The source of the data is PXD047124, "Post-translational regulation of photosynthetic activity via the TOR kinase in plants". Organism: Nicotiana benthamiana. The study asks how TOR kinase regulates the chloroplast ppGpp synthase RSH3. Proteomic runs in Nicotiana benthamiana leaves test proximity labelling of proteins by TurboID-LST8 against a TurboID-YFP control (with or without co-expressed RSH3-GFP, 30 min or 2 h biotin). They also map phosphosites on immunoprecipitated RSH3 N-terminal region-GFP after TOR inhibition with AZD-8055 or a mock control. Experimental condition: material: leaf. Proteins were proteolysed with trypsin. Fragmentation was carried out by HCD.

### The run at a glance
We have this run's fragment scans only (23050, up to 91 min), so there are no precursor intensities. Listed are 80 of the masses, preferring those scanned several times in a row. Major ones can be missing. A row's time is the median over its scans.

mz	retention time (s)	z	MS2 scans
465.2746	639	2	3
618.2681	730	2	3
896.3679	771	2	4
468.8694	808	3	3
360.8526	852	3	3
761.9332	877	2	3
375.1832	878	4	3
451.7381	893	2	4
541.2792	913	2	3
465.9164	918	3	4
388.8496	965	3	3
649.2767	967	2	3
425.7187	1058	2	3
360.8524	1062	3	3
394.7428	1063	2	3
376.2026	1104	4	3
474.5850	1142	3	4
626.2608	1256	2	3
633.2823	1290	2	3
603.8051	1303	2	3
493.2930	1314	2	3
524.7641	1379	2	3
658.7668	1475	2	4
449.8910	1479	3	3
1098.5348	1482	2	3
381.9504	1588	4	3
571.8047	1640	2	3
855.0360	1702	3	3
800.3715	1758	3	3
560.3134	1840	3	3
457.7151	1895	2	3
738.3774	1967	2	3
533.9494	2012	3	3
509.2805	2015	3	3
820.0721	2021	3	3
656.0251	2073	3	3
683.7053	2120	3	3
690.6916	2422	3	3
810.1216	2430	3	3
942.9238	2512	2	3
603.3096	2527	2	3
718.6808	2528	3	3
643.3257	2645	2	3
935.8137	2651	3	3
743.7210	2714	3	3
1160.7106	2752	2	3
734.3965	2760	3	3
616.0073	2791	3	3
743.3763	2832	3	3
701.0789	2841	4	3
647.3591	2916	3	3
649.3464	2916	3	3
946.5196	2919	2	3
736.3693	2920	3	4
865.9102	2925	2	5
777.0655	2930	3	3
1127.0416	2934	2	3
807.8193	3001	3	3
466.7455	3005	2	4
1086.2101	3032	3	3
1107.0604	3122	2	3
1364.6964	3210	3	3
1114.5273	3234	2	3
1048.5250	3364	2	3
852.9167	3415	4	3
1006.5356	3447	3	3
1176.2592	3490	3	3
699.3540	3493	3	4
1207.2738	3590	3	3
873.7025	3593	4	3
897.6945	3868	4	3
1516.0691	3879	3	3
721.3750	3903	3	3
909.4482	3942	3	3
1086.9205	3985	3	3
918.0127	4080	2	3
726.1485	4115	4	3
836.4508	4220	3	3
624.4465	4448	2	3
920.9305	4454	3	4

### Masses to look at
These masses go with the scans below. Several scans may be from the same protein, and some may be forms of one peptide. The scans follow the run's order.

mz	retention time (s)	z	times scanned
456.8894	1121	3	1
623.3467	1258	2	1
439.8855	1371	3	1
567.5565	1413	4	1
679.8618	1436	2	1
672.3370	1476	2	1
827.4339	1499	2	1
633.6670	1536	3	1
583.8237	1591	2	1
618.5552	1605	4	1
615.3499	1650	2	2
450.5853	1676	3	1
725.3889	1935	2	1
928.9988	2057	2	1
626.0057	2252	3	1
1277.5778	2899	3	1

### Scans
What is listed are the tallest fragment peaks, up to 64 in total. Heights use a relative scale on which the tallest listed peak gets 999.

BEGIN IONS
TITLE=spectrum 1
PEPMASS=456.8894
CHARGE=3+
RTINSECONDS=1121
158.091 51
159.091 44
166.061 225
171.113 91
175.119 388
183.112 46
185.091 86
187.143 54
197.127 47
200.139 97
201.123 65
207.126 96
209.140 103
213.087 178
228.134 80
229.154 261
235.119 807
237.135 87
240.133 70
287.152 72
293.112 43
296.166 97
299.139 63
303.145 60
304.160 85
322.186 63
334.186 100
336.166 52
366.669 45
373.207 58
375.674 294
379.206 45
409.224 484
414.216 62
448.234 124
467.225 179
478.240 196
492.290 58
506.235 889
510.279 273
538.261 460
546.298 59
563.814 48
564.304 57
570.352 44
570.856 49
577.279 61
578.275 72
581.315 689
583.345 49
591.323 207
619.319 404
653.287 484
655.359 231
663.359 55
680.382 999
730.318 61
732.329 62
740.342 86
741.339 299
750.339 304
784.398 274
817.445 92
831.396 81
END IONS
Candidate peptides:
* YRGEIPDAYER, 0.99
Annotated peaks:
m/z 175.12: y1
m/z 304.16: y2
m/z 467.23: y3
m/z 538.26: y4
m/z 653.29: y5
m/z 750.34: y6
m/z 375.67: y6^2
m/z 506.24: b4
m/z 619.32: b5
m/z 831.40: b7
m/z 158.09: y1-NH3
m/z 732.33: y6-H2O
m/z 366.67: y6-H2O^2
m/z 303.15: b2-NH3
m/z 478.24: a4
m/z 591.32: a5

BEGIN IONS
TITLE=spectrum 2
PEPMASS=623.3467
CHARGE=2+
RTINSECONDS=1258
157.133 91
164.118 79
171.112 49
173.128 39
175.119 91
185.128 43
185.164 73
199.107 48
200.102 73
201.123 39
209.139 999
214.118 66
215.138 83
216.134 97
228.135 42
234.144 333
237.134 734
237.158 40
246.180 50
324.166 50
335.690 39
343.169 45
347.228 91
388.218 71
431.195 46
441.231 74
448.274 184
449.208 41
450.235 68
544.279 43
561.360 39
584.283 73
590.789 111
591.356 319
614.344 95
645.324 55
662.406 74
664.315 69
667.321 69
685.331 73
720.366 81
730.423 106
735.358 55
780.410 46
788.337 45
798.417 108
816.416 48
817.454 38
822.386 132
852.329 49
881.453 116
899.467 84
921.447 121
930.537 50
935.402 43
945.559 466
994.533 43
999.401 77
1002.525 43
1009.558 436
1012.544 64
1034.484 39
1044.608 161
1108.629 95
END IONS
Candidate peptides:
* HVSM(+15.99)ITITLSK, 0.99
Annotated peaks:
m/z 234.14: y2
m/z 347.23: y3
m/z 448.27: y4
m/z 561.36: y5
m/z 662.41: y6
m/z 1009.56: y9
m/z 1108.63: y10
m/z 237.13: b2
m/z 324.17: b3
m/z 584.28: b5
m/z 685.33: b6
m/z 343.17: b6^2
m/z 798.42: b7
m/z 899.47: b8
m/z 450.24: b8^2
m/z 1012.54: b9
m/z 216.13: y2-H2O
m/z 945.56: y9-CH4SO
m/z 667.32: b6-H2O
m/z 780.41: b7-H2O
m/z 881.45: b8-H2O
m/z 441.23: b8-H2O^2
m/z 994.53: b9-H2O
m/z 209.14: a2
m/z 614.34: precursor-H2O^2
m/z 173.13: internal-LS-CO
m/z 201.12: internal-LS
m/z 215.14: internal-IT
m/z 449.21: internal-SM(+15.99)IT

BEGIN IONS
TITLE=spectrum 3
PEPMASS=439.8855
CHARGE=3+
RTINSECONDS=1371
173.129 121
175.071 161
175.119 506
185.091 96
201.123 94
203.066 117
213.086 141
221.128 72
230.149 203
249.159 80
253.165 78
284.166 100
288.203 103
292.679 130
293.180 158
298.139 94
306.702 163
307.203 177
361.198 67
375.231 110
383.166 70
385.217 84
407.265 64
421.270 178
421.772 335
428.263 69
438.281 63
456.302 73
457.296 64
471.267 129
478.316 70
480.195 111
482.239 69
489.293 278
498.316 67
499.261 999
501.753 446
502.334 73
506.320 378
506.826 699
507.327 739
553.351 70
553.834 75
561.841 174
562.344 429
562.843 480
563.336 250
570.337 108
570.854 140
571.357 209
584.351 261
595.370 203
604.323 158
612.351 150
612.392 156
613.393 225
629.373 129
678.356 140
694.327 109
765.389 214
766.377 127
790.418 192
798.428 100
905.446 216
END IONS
Candidate peptides:
* DSLPDSVDWRK, 0.90
Annotated peaks:
m/z 489.29: y3
m/z 604.32: y4
m/z 790.42: y6
m/z 905.45: y7
m/z 501.75: y8^2
m/z 203.07: b2
m/z 298.14: b3-H2O
m/z 175.07: a2

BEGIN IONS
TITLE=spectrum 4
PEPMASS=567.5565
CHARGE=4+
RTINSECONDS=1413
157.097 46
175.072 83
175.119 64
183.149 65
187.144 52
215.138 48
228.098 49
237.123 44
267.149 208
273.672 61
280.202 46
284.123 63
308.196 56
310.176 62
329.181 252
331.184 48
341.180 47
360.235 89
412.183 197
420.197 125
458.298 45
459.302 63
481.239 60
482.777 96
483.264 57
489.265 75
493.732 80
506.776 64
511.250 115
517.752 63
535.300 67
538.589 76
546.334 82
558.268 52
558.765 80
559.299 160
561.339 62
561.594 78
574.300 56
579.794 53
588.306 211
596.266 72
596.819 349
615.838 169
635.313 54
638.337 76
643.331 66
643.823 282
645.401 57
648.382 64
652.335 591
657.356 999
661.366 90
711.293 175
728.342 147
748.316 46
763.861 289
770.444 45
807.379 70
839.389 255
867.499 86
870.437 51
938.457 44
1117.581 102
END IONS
Candidate peptides:
* KELDKNNIGYQPPIPADQVK, 0.90
Annotated peaks:
m/z 489.27: y4
m/z 657.36: y6
m/z 329.18: y6^2
m/z 770.44: y7
m/z 867.50: y8
m/z 482.78: y9^2
m/z 506.78: b9^2
m/z 588.31: b10^2
m/z 652.34: b11^2
m/z 579.79: b10-NH3^2
m/z 643.33: b11-H2O^2
m/z 643.82: b11-NH3^2
m/z 284.12: internal-PAD
m/z 308.20: internal-PPI
m/z 412.18: internal-PADQ
m/z 511.25: internal-PADQV

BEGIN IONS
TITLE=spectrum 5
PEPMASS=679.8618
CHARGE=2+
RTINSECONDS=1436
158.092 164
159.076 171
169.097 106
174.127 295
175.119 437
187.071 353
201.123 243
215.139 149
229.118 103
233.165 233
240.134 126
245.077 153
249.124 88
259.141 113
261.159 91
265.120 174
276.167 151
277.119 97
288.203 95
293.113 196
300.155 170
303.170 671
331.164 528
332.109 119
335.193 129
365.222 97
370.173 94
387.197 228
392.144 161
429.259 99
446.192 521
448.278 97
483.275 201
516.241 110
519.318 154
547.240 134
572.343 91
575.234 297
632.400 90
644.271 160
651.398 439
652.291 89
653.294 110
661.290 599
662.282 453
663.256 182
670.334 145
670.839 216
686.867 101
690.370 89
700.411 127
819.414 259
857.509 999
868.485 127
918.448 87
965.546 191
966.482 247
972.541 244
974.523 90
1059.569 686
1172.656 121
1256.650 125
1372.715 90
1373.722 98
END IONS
Candidate peptides:
* GEISDPQLALSTK, 0.99
Annotated peaks:
m/z 335.19: y3
m/z 448.28: y4
m/z 519.32: y5
m/z 632.40: y6
m/z 857.51: y8
m/z 429.26: y8^2
m/z 972.54: y9
m/z 1059.57: y10
m/z 1172.66: y11
m/z 187.07: b2
m/z 300.16: b3
m/z 159.08: a2

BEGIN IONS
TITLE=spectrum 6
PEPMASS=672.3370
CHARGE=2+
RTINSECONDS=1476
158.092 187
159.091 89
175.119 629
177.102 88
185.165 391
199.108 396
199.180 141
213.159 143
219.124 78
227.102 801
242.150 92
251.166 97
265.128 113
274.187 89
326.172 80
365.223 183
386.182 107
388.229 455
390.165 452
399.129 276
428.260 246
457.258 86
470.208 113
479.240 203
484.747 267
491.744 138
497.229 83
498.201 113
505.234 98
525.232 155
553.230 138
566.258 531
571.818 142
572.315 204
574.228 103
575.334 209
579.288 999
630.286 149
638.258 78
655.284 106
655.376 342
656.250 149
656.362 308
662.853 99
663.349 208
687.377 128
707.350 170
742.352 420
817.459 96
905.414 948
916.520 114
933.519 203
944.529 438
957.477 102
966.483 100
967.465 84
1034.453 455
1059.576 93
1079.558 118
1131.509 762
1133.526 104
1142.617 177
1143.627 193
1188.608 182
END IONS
Candidate peptides:
* IVPEYYPYGSR, 0.99
Annotated peaks:
m/z 175.12: y1
m/z 579.29: y5
m/z 742.35: y6
m/z 905.41: y7
m/z 1034.45: y8
m/z 1131.51: y9
m/z 566.26: y9^2
m/z 213.16: b2
m/z 158.09: y1-NH3
m/z 185.17: a2
m/z 326.17: internal-VPE
m/z 390.17: internal-PEY
m/z 553.23: internal-PEYY

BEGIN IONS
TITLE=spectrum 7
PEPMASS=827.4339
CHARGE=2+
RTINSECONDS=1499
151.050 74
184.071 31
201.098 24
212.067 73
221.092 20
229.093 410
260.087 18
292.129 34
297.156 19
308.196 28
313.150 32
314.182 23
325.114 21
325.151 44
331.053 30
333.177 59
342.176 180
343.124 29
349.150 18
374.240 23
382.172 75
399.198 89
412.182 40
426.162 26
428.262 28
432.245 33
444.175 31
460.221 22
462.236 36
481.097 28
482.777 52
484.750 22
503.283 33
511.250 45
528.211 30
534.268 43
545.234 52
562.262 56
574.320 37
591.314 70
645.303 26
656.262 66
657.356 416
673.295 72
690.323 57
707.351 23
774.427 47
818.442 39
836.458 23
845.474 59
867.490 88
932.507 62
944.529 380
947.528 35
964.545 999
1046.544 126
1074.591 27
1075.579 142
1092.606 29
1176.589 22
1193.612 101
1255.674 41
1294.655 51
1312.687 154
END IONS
Relative to scan 4, this peptide measures about 613.34 Da lighter. The peaks in common include scan 4's y6, y8 and y9^2.
Candidate peptides:
* NNIGYQPPIPADQVK, 0.99
Annotated peaks:
m/z 374.24: y3
m/z 657.36: y6
m/z 867.49: y8
m/z 964.55: y9
m/z 482.78: y9^2
m/z 1092.61: y10
m/z 1255.67: y11
m/z 1312.69: y12
m/z 229.09: b2
m/z 342.18: b3
m/z 399.20: b4
m/z 562.26: b5
m/z 690.32: b6
m/z 1074.59: y10-H2O
m/z 1075.58: y10-NH3
m/z 212.07: b2-NH3
m/z 325.15: b3-NH3
m/z 382.17: b4-NH3
m/z 545.23: b5-NH3
m/z 673.30: b6-NH3
m/z 201.10: a2
m/z 314.18: a3
m/z 534.27: a5
m/z 221.09: internal-GY
m/z 292.13: internal-YQ
m/z 308.20: internal-PPI
m/z 349.15: internal-GYQ
m/z 412.18: internal-PADQ
m/z 462.24: internal-IGYQ
m/z 511.25: internal-PADQV
m/z 591.31: internal-PPIPAD
Probably co-isolated: DGSTTFNSATVAAVGEK (2+, m/z 827.90): b3 260.09, y3 333.18, y4 432.25, y5 503.28, y6 574.32, y9 845.47, y10 932.51, y11 1046.54, y12 1193.61, y13 1294.66

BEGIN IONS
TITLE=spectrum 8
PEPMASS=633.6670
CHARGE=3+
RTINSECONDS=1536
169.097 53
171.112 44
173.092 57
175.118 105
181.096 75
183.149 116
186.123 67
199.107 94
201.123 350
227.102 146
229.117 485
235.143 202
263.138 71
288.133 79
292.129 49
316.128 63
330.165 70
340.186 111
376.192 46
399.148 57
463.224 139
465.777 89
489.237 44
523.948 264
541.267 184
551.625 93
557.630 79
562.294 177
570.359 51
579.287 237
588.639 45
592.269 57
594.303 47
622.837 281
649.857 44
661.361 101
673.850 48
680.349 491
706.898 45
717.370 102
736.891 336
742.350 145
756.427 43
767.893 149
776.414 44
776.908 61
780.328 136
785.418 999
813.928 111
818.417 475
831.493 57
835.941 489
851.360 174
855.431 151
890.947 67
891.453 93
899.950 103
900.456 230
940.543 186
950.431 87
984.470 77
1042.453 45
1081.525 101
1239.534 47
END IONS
Candidate peptides:
* VETPIDANEIRITSQGR, 0.99
Annotated peaks:
m/z 175.12: y1
m/z 661.36: y6
m/z 465.78: y8^2
m/z 622.84: y11^2
m/z 680.35: y12^2
m/z 736.89: y13^2
m/z 785.42: y14^2
m/z 523.95: y14^3
m/z 835.94: y15^2
m/z 557.63: y15^3
m/z 900.46: y16^2
m/z 229.12: b2
m/z 330.17: b3
m/z 776.41: y14-H2O^2
m/z 776.91: y14-NH3^2
m/z 891.45: y16-H2O^2
m/z 201.12: a2
m/z 171.11: internal-TP-CO
m/z 181.10: internal-TP-H2O
m/z 199.11: internal-TP

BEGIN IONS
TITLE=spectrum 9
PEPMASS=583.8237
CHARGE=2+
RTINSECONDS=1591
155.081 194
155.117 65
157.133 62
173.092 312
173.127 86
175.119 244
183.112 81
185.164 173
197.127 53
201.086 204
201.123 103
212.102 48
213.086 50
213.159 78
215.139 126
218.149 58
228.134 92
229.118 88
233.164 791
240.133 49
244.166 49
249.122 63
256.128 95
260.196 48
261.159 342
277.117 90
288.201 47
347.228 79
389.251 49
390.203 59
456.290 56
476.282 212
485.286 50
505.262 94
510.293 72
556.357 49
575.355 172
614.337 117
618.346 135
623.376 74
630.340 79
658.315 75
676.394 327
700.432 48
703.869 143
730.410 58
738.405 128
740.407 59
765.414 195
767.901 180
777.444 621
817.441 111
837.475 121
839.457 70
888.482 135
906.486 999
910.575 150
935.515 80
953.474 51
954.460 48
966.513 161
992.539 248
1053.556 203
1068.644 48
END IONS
Candidate peptides:
* LFETTVSTLR, 0.99
Annotated peaks:
m/z 175.12: y1
m/z 288.20: y2
m/z 389.25: y3
m/z 476.28: y4
m/z 575.36: y5
m/z 676.39: y6
m/z 777.44: y7
m/z 906.49: y8
m/z 1053.56: y9
m/z 261.16: b2
m/z 390.20: b3
m/z 992.54: b9
m/z 888.48: y8-H2O
m/z 233.16: a2
m/z 173.13: internal-TV-CO
m/z 183.11: internal-TV-H2O
m/z 197.13: internal-TL-H2O
m/z 201.12: internal-TV
m/z 215.14: internal-TL
m/z 249.12: internal-FE-CO
m/z 277.12: internal-FE

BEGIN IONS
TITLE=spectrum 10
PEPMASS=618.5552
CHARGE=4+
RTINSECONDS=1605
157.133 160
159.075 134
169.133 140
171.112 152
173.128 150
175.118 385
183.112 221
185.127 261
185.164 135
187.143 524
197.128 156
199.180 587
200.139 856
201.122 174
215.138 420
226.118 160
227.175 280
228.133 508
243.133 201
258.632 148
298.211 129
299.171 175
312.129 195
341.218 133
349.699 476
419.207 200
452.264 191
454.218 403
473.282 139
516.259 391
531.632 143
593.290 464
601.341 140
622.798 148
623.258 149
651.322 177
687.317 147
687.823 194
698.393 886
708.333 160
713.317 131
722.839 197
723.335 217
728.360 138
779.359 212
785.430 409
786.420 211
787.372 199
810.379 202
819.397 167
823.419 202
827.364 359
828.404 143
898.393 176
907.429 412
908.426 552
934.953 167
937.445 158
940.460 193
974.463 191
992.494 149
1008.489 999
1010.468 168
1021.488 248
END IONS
Candidate peptides:
* KFSHLDSAQTEEAEISPQVQAR, 0.90
Annotated peaks:
m/z 175.12: y1
m/z 473.28: y4
m/z 601.34: y5
m/z 698.39: y6
m/z 349.70: y6^2
m/z 785.43: y7
m/z 622.80: b11^2
m/z 687.32: b12^2
m/z 722.84: b13^2
m/z 687.82: b12^2 13C
m/z 723.34: b13^2 13C

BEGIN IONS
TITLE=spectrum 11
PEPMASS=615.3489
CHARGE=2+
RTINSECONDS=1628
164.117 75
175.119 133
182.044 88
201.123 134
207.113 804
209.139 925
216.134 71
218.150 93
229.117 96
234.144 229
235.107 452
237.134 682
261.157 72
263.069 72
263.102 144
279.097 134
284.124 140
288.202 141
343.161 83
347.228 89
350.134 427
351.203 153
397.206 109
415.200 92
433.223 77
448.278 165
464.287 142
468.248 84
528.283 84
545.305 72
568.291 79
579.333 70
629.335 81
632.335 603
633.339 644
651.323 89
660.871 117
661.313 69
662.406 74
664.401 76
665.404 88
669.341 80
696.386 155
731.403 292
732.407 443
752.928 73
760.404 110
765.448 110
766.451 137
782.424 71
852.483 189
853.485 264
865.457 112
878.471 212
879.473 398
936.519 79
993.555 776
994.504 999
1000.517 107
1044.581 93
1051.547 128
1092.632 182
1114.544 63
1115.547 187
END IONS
Relative to scan 2, this peptide measures about 16.00 Da lighter. Recurring here: that scan's b2, y2, y3, y4 and y6. Moved by the same mass: scan 2's b5 to 568.29, b6 to 669.34, b7 to 782.42, y9 to 993.56, y10 to 1092.63.
Candidate peptides:
* HVSMITITLSK, 0.99
Annotated peaks:
m/z 234.14: y2
m/z 347.23: y3
m/z 448.28: y4
m/z 662.41: y6
m/z 993.56: y9
m/z 1092.63: y10
m/z 237.13: b2
m/z 568.29: b5
m/z 669.34: b6
m/z 782.42: b7
m/z 216.13: y2-H2O
m/z 651.32: b6-H2O
m/z 865.46: b8-H2O
m/z 209.14: a2
Probably co-isolated: AYDFVSQEIR (2+, m/z 614.30): y1 175.12, b2 235.11, y2 288.20, b3 350.13, y4 545.31, y5 632.34, y6 731.40, y7 878.47

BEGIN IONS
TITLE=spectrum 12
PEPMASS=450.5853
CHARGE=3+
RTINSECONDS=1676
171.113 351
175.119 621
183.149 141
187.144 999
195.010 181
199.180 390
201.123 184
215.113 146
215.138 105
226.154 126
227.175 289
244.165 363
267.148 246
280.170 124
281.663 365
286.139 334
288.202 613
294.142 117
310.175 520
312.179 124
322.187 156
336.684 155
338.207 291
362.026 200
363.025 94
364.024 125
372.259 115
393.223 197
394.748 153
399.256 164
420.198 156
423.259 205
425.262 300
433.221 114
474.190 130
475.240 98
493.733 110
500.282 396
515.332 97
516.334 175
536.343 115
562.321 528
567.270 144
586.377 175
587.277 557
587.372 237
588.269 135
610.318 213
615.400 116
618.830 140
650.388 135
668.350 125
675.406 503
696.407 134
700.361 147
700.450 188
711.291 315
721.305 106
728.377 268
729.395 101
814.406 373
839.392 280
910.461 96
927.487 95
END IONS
Candidate peptides:
* LDRSDLNLLYK, 0.99
Annotated peaks:
m/z 310.18: y2
m/z 423.26: y3
m/z 536.34: y4
m/z 650.39: y5
m/z 618.83: y10^2
m/z 587.28: b5
m/z 294.14: b5^2
m/z 700.36: b6
m/z 814.41: b7
m/z 927.49: b8
m/z 610.32: y10-NH3^2
m/z 910.46: b8-NH3
m/z 201.12: a2

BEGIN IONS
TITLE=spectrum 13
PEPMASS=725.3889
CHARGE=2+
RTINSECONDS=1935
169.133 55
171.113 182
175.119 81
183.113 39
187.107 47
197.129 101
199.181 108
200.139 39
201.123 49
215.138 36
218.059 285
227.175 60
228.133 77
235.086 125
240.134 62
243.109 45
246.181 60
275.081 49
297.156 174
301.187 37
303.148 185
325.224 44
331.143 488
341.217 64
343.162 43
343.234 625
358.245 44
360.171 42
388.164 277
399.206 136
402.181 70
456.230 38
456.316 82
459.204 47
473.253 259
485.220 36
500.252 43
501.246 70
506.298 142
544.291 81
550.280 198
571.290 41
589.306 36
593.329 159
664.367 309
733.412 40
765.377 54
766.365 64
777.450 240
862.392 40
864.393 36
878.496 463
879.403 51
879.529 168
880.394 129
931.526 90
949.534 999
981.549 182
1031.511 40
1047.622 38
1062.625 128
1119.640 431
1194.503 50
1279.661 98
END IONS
Candidate peptides:
* GLC(+57.02)GIATIASYPVK, 0.99
Annotated peaks:
m/z 246.18: y2
m/z 343.23: y3
m/z 506.30: y4
m/z 593.33: y5
m/z 664.37: y6
m/z 777.45: y7
m/z 878.50: y8
m/z 949.53: y9
m/z 1062.63: y10
m/z 1119.64: y11
m/z 1279.66: y12
m/z 171.11: b2
m/z 331.14: b3
m/z 388.16: b4
m/z 501.25: b5
m/z 325.22: y3-H2O
m/z 931.53: y9-H2O
m/z 303.15: a3
m/z 360.17: a4
m/z 473.25: a5
m/z 169.13: internal-PV-CO
m/z 197.13: internal-PV
m/z 215.14: internal-TI
m/z 218.06: internal-C(+57.02)G
m/z 402.18: internal-C(+57.02)GIA

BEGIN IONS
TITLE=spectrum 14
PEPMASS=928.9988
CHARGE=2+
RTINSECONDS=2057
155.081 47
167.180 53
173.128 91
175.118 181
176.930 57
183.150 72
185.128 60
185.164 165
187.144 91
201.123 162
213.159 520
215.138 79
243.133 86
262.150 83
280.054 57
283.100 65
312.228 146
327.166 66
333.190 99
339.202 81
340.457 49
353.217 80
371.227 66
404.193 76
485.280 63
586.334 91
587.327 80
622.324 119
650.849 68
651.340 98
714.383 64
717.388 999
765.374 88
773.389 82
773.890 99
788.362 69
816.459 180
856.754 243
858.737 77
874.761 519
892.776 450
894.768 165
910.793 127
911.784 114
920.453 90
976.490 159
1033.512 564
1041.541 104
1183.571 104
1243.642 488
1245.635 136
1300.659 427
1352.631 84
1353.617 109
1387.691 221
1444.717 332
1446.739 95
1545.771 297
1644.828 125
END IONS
Candidate peptides:
* VLVTGSGPLGC(+57.02)VPSSLASR, 0.99
Annotated peaks:
m/z 175.12: y1
m/z 262.15: y2
m/z 333.19: y3
m/z 717.39: y7
m/z 816.46: y8
m/z 976.49: y9
m/z 1033.51: y10
m/z 1243.64: y12
m/z 622.32: y12^2
m/z 1300.66: y13
m/z 1387.69: y14
m/z 1444.72: y15
m/z 1545.77: y16
m/z 773.39: y16^2
m/z 1644.83: y17
m/z 213.16: b2
m/z 312.23: b3
m/z 1041.54: b11
m/z 185.16: a2
m/z 155.08: internal-GP
m/z 173.13: internal-VT-CO
m/z 185.13: internal-LA
m/z 201.12: internal-VT
m/z 371.23: internal-LVTG
m/z 773.89: y16^2 13C

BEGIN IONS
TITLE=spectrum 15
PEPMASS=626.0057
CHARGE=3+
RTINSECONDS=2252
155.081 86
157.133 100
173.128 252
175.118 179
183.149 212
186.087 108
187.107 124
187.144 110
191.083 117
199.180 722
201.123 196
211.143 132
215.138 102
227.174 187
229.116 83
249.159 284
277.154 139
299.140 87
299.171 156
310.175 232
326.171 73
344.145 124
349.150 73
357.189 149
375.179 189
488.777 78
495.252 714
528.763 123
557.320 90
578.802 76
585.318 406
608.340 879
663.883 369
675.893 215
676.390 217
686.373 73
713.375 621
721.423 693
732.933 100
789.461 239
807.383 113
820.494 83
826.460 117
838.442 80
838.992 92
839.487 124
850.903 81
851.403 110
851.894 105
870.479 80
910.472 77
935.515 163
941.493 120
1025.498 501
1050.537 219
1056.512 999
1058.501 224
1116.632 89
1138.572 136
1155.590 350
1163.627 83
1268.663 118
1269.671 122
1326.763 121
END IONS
Candidate peptides:
* SMRPLQLDDVIIGQYK, 0.99
Annotated peaks:
m/z 310.18: y2
m/z 495.25: y4
m/z 608.34: y5
m/z 721.42: y6
m/z 820.49: y7
m/z 935.52: y8
m/z 1050.54: y9
m/z 1163.63: y10
m/z 375.18: b3
m/z 585.32: b5
m/z 713.38: b6
m/z 357.19: b6^2
m/z 826.46: b7
m/z 941.49: b8
m/z 1056.51: b9
m/z 528.76: b9^2
m/z 1155.59: b10
m/z 1268.66: b11
m/z 1138.57: b10-NH3
m/z 191.08: a2
m/z 557.32: a5
m/z 183.15: internal-PL-CO
m/z 186.09: internal-GQ
m/z 199.18: internal-II-CO
m/z 201.12: internal-LD-CO
m/z 211.14: internal-PL
m/z 227.17: internal-II
m/z 229.12: internal-LD
m/z 299.17: internal-IGQ
m/z 344.15: internal-LDD
m/z 349.15: internal-GQY
m/z 1269.67: b11 13C

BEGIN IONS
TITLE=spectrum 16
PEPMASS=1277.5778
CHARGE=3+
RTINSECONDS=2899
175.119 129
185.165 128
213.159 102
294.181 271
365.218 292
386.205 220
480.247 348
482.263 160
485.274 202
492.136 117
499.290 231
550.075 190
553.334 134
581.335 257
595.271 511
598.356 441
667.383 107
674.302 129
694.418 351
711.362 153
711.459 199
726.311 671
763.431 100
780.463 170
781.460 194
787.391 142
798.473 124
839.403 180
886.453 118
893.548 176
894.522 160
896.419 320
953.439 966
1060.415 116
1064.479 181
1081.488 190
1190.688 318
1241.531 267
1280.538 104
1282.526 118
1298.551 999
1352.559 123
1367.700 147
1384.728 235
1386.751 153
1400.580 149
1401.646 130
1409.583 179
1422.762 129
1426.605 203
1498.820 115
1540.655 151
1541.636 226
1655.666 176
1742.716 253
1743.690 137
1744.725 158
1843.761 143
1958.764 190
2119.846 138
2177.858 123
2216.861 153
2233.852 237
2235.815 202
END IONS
Candidate peptides:
* IVTGNLISLSEQELVDC(+57.02)DTSDNQGC(+57.02)QGGLMDDAFK at M+1, 0.95
Annotated peaks:
m/z 294.18: y2
m/z 365.22: y3
m/z 480.25: y4
m/z 595.27: y5
m/z 726.31: y6
m/z 839.40: y7
m/z 896.42: y8
m/z 953.44: y9
m/z 1081.49: y10
m/z 1241.53: y11
m/z 1298.55: y12
m/z 1426.61: y13
m/z 1540.66: y14
m/z 1655.67: y15
m/z 1742.72: y16
m/z 1843.76: y17
m/z 1958.76: y18
m/z 2233.85: y20
m/z 213.16: b2
m/z 485.27: b5
m/z 598.36: b6
m/z 798.47: b8
m/z 1384.73: b13
m/z 1064.48: y10-NH3
m/z 1280.54: y12-H2O
m/z 1409.58: y13-NH3
m/z 581.34: b6-NH3
m/z 694.42: b7-NH3
m/z 780.46: b8-H2O
m/z 781.46: b8-NH3
m/z 893.55: b9-H2O
m/z 894.52: b9-NH3
m/z 1367.70: b13-NH3
m/z 185.17: a2
m/z 386.21: internal-TGNL
m/z 492.14: internal-DC(+57.02)DT

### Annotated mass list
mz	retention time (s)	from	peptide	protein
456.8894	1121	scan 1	YRGEIPDAYER	a variant or close relative of Glucose-6-phosphate 1-dehydrogenase, chloroplastic (Q43793)
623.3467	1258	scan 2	HVSM(+15.99)ITITLSK	Ribonuclease P protein subunit p25-like protein (A0A1U7VSC2)
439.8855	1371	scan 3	DSLPDSVDWRK	Actinidain (A0A1U7W4Z0)
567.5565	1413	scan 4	KELDKNNIGYQPPIPADQVK	Ribonuclease P protein subunit p25-like protein (A0A1U7VSC2)
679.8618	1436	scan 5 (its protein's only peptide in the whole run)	GEISDPQLALSTK	Outer envelope pore protein 37, chloroplastic (A0A1U7W733) (rests on one peptide)
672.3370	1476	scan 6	IVPEYYPYGSR	Glucose-6-phosphate 1-dehydrogenase, chloroplastic (Q43793)
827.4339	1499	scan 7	NNIGYQPPIPADQVK	Ribonuclease P protein subunit p25-like protein (A0A1U7VSC2)
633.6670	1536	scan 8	VETPIDANEIRITSQGR	Ribonuclease P protein subunit p25-like protein (A0A1U7VSC2)
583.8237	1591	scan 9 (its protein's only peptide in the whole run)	LFETTVSTLR	BTB/POZ domain-containing protein At3g09030 (A0A1U7VXR8) (rests on one peptide)
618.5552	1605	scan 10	KFSHLDSAQTEEAEISPQVQAR	Uncharacterized protein LOC104215169 (A0A1U7VMX9)
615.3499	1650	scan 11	HVSMITITLSK	Ribonuclease P protein subunit p25-like protein (A0A1U7VSC2)
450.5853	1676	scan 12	LDRSDLNLLYK	a variant or close relative of Glucose-6-phosphate 1-dehydrogenase, chloroplastic (Q43793)
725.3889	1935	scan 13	GLC(+57.02)GIATIASYPVK	Actinidain (A0A1U7W4Z0)
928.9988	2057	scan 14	VLVTGSGPLGC(+57.02)VPSSLASR	GDSL esterase/lipase LTL1-like (A0A1U7YIM1)
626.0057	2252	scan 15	SMRPLQLDDVIIGQYK	Glucose-6-phosphate 1-dehydrogenase, chloroplastic (Q43793)
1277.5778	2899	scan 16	IVTGNLISLSEQELVDC(+57.02)DTSDNQGC(+57.02)QGGLMDDAFK at M+1	Actinidain (A0A1U7W4Z0)

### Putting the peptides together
- Scans 1, 6, 12 and 15: 4 peptides of Glucose-6-phosphate 1-dehydrogenase, chloroplastic (Q43793, Nicotiana tabacum) or of its close relatives.
- Scans 2, 4, 7, 8 and 11: 4 peptides of Ribonuclease P protein subunit p25-like protein (LOC104221418, A0A1U7VSC2, Nicotiana sylvestris). These scans cover residues 12-28 and 104-134 of its 254 residues.
- Scans 3, 13 and 16: 3 peptides of Actinidain (LOC104225040, A0A1U7W4Z0, Nicotiana sylvestris). These scans cover residues 143-153, 184-218 and 348-361 of its 473 residues.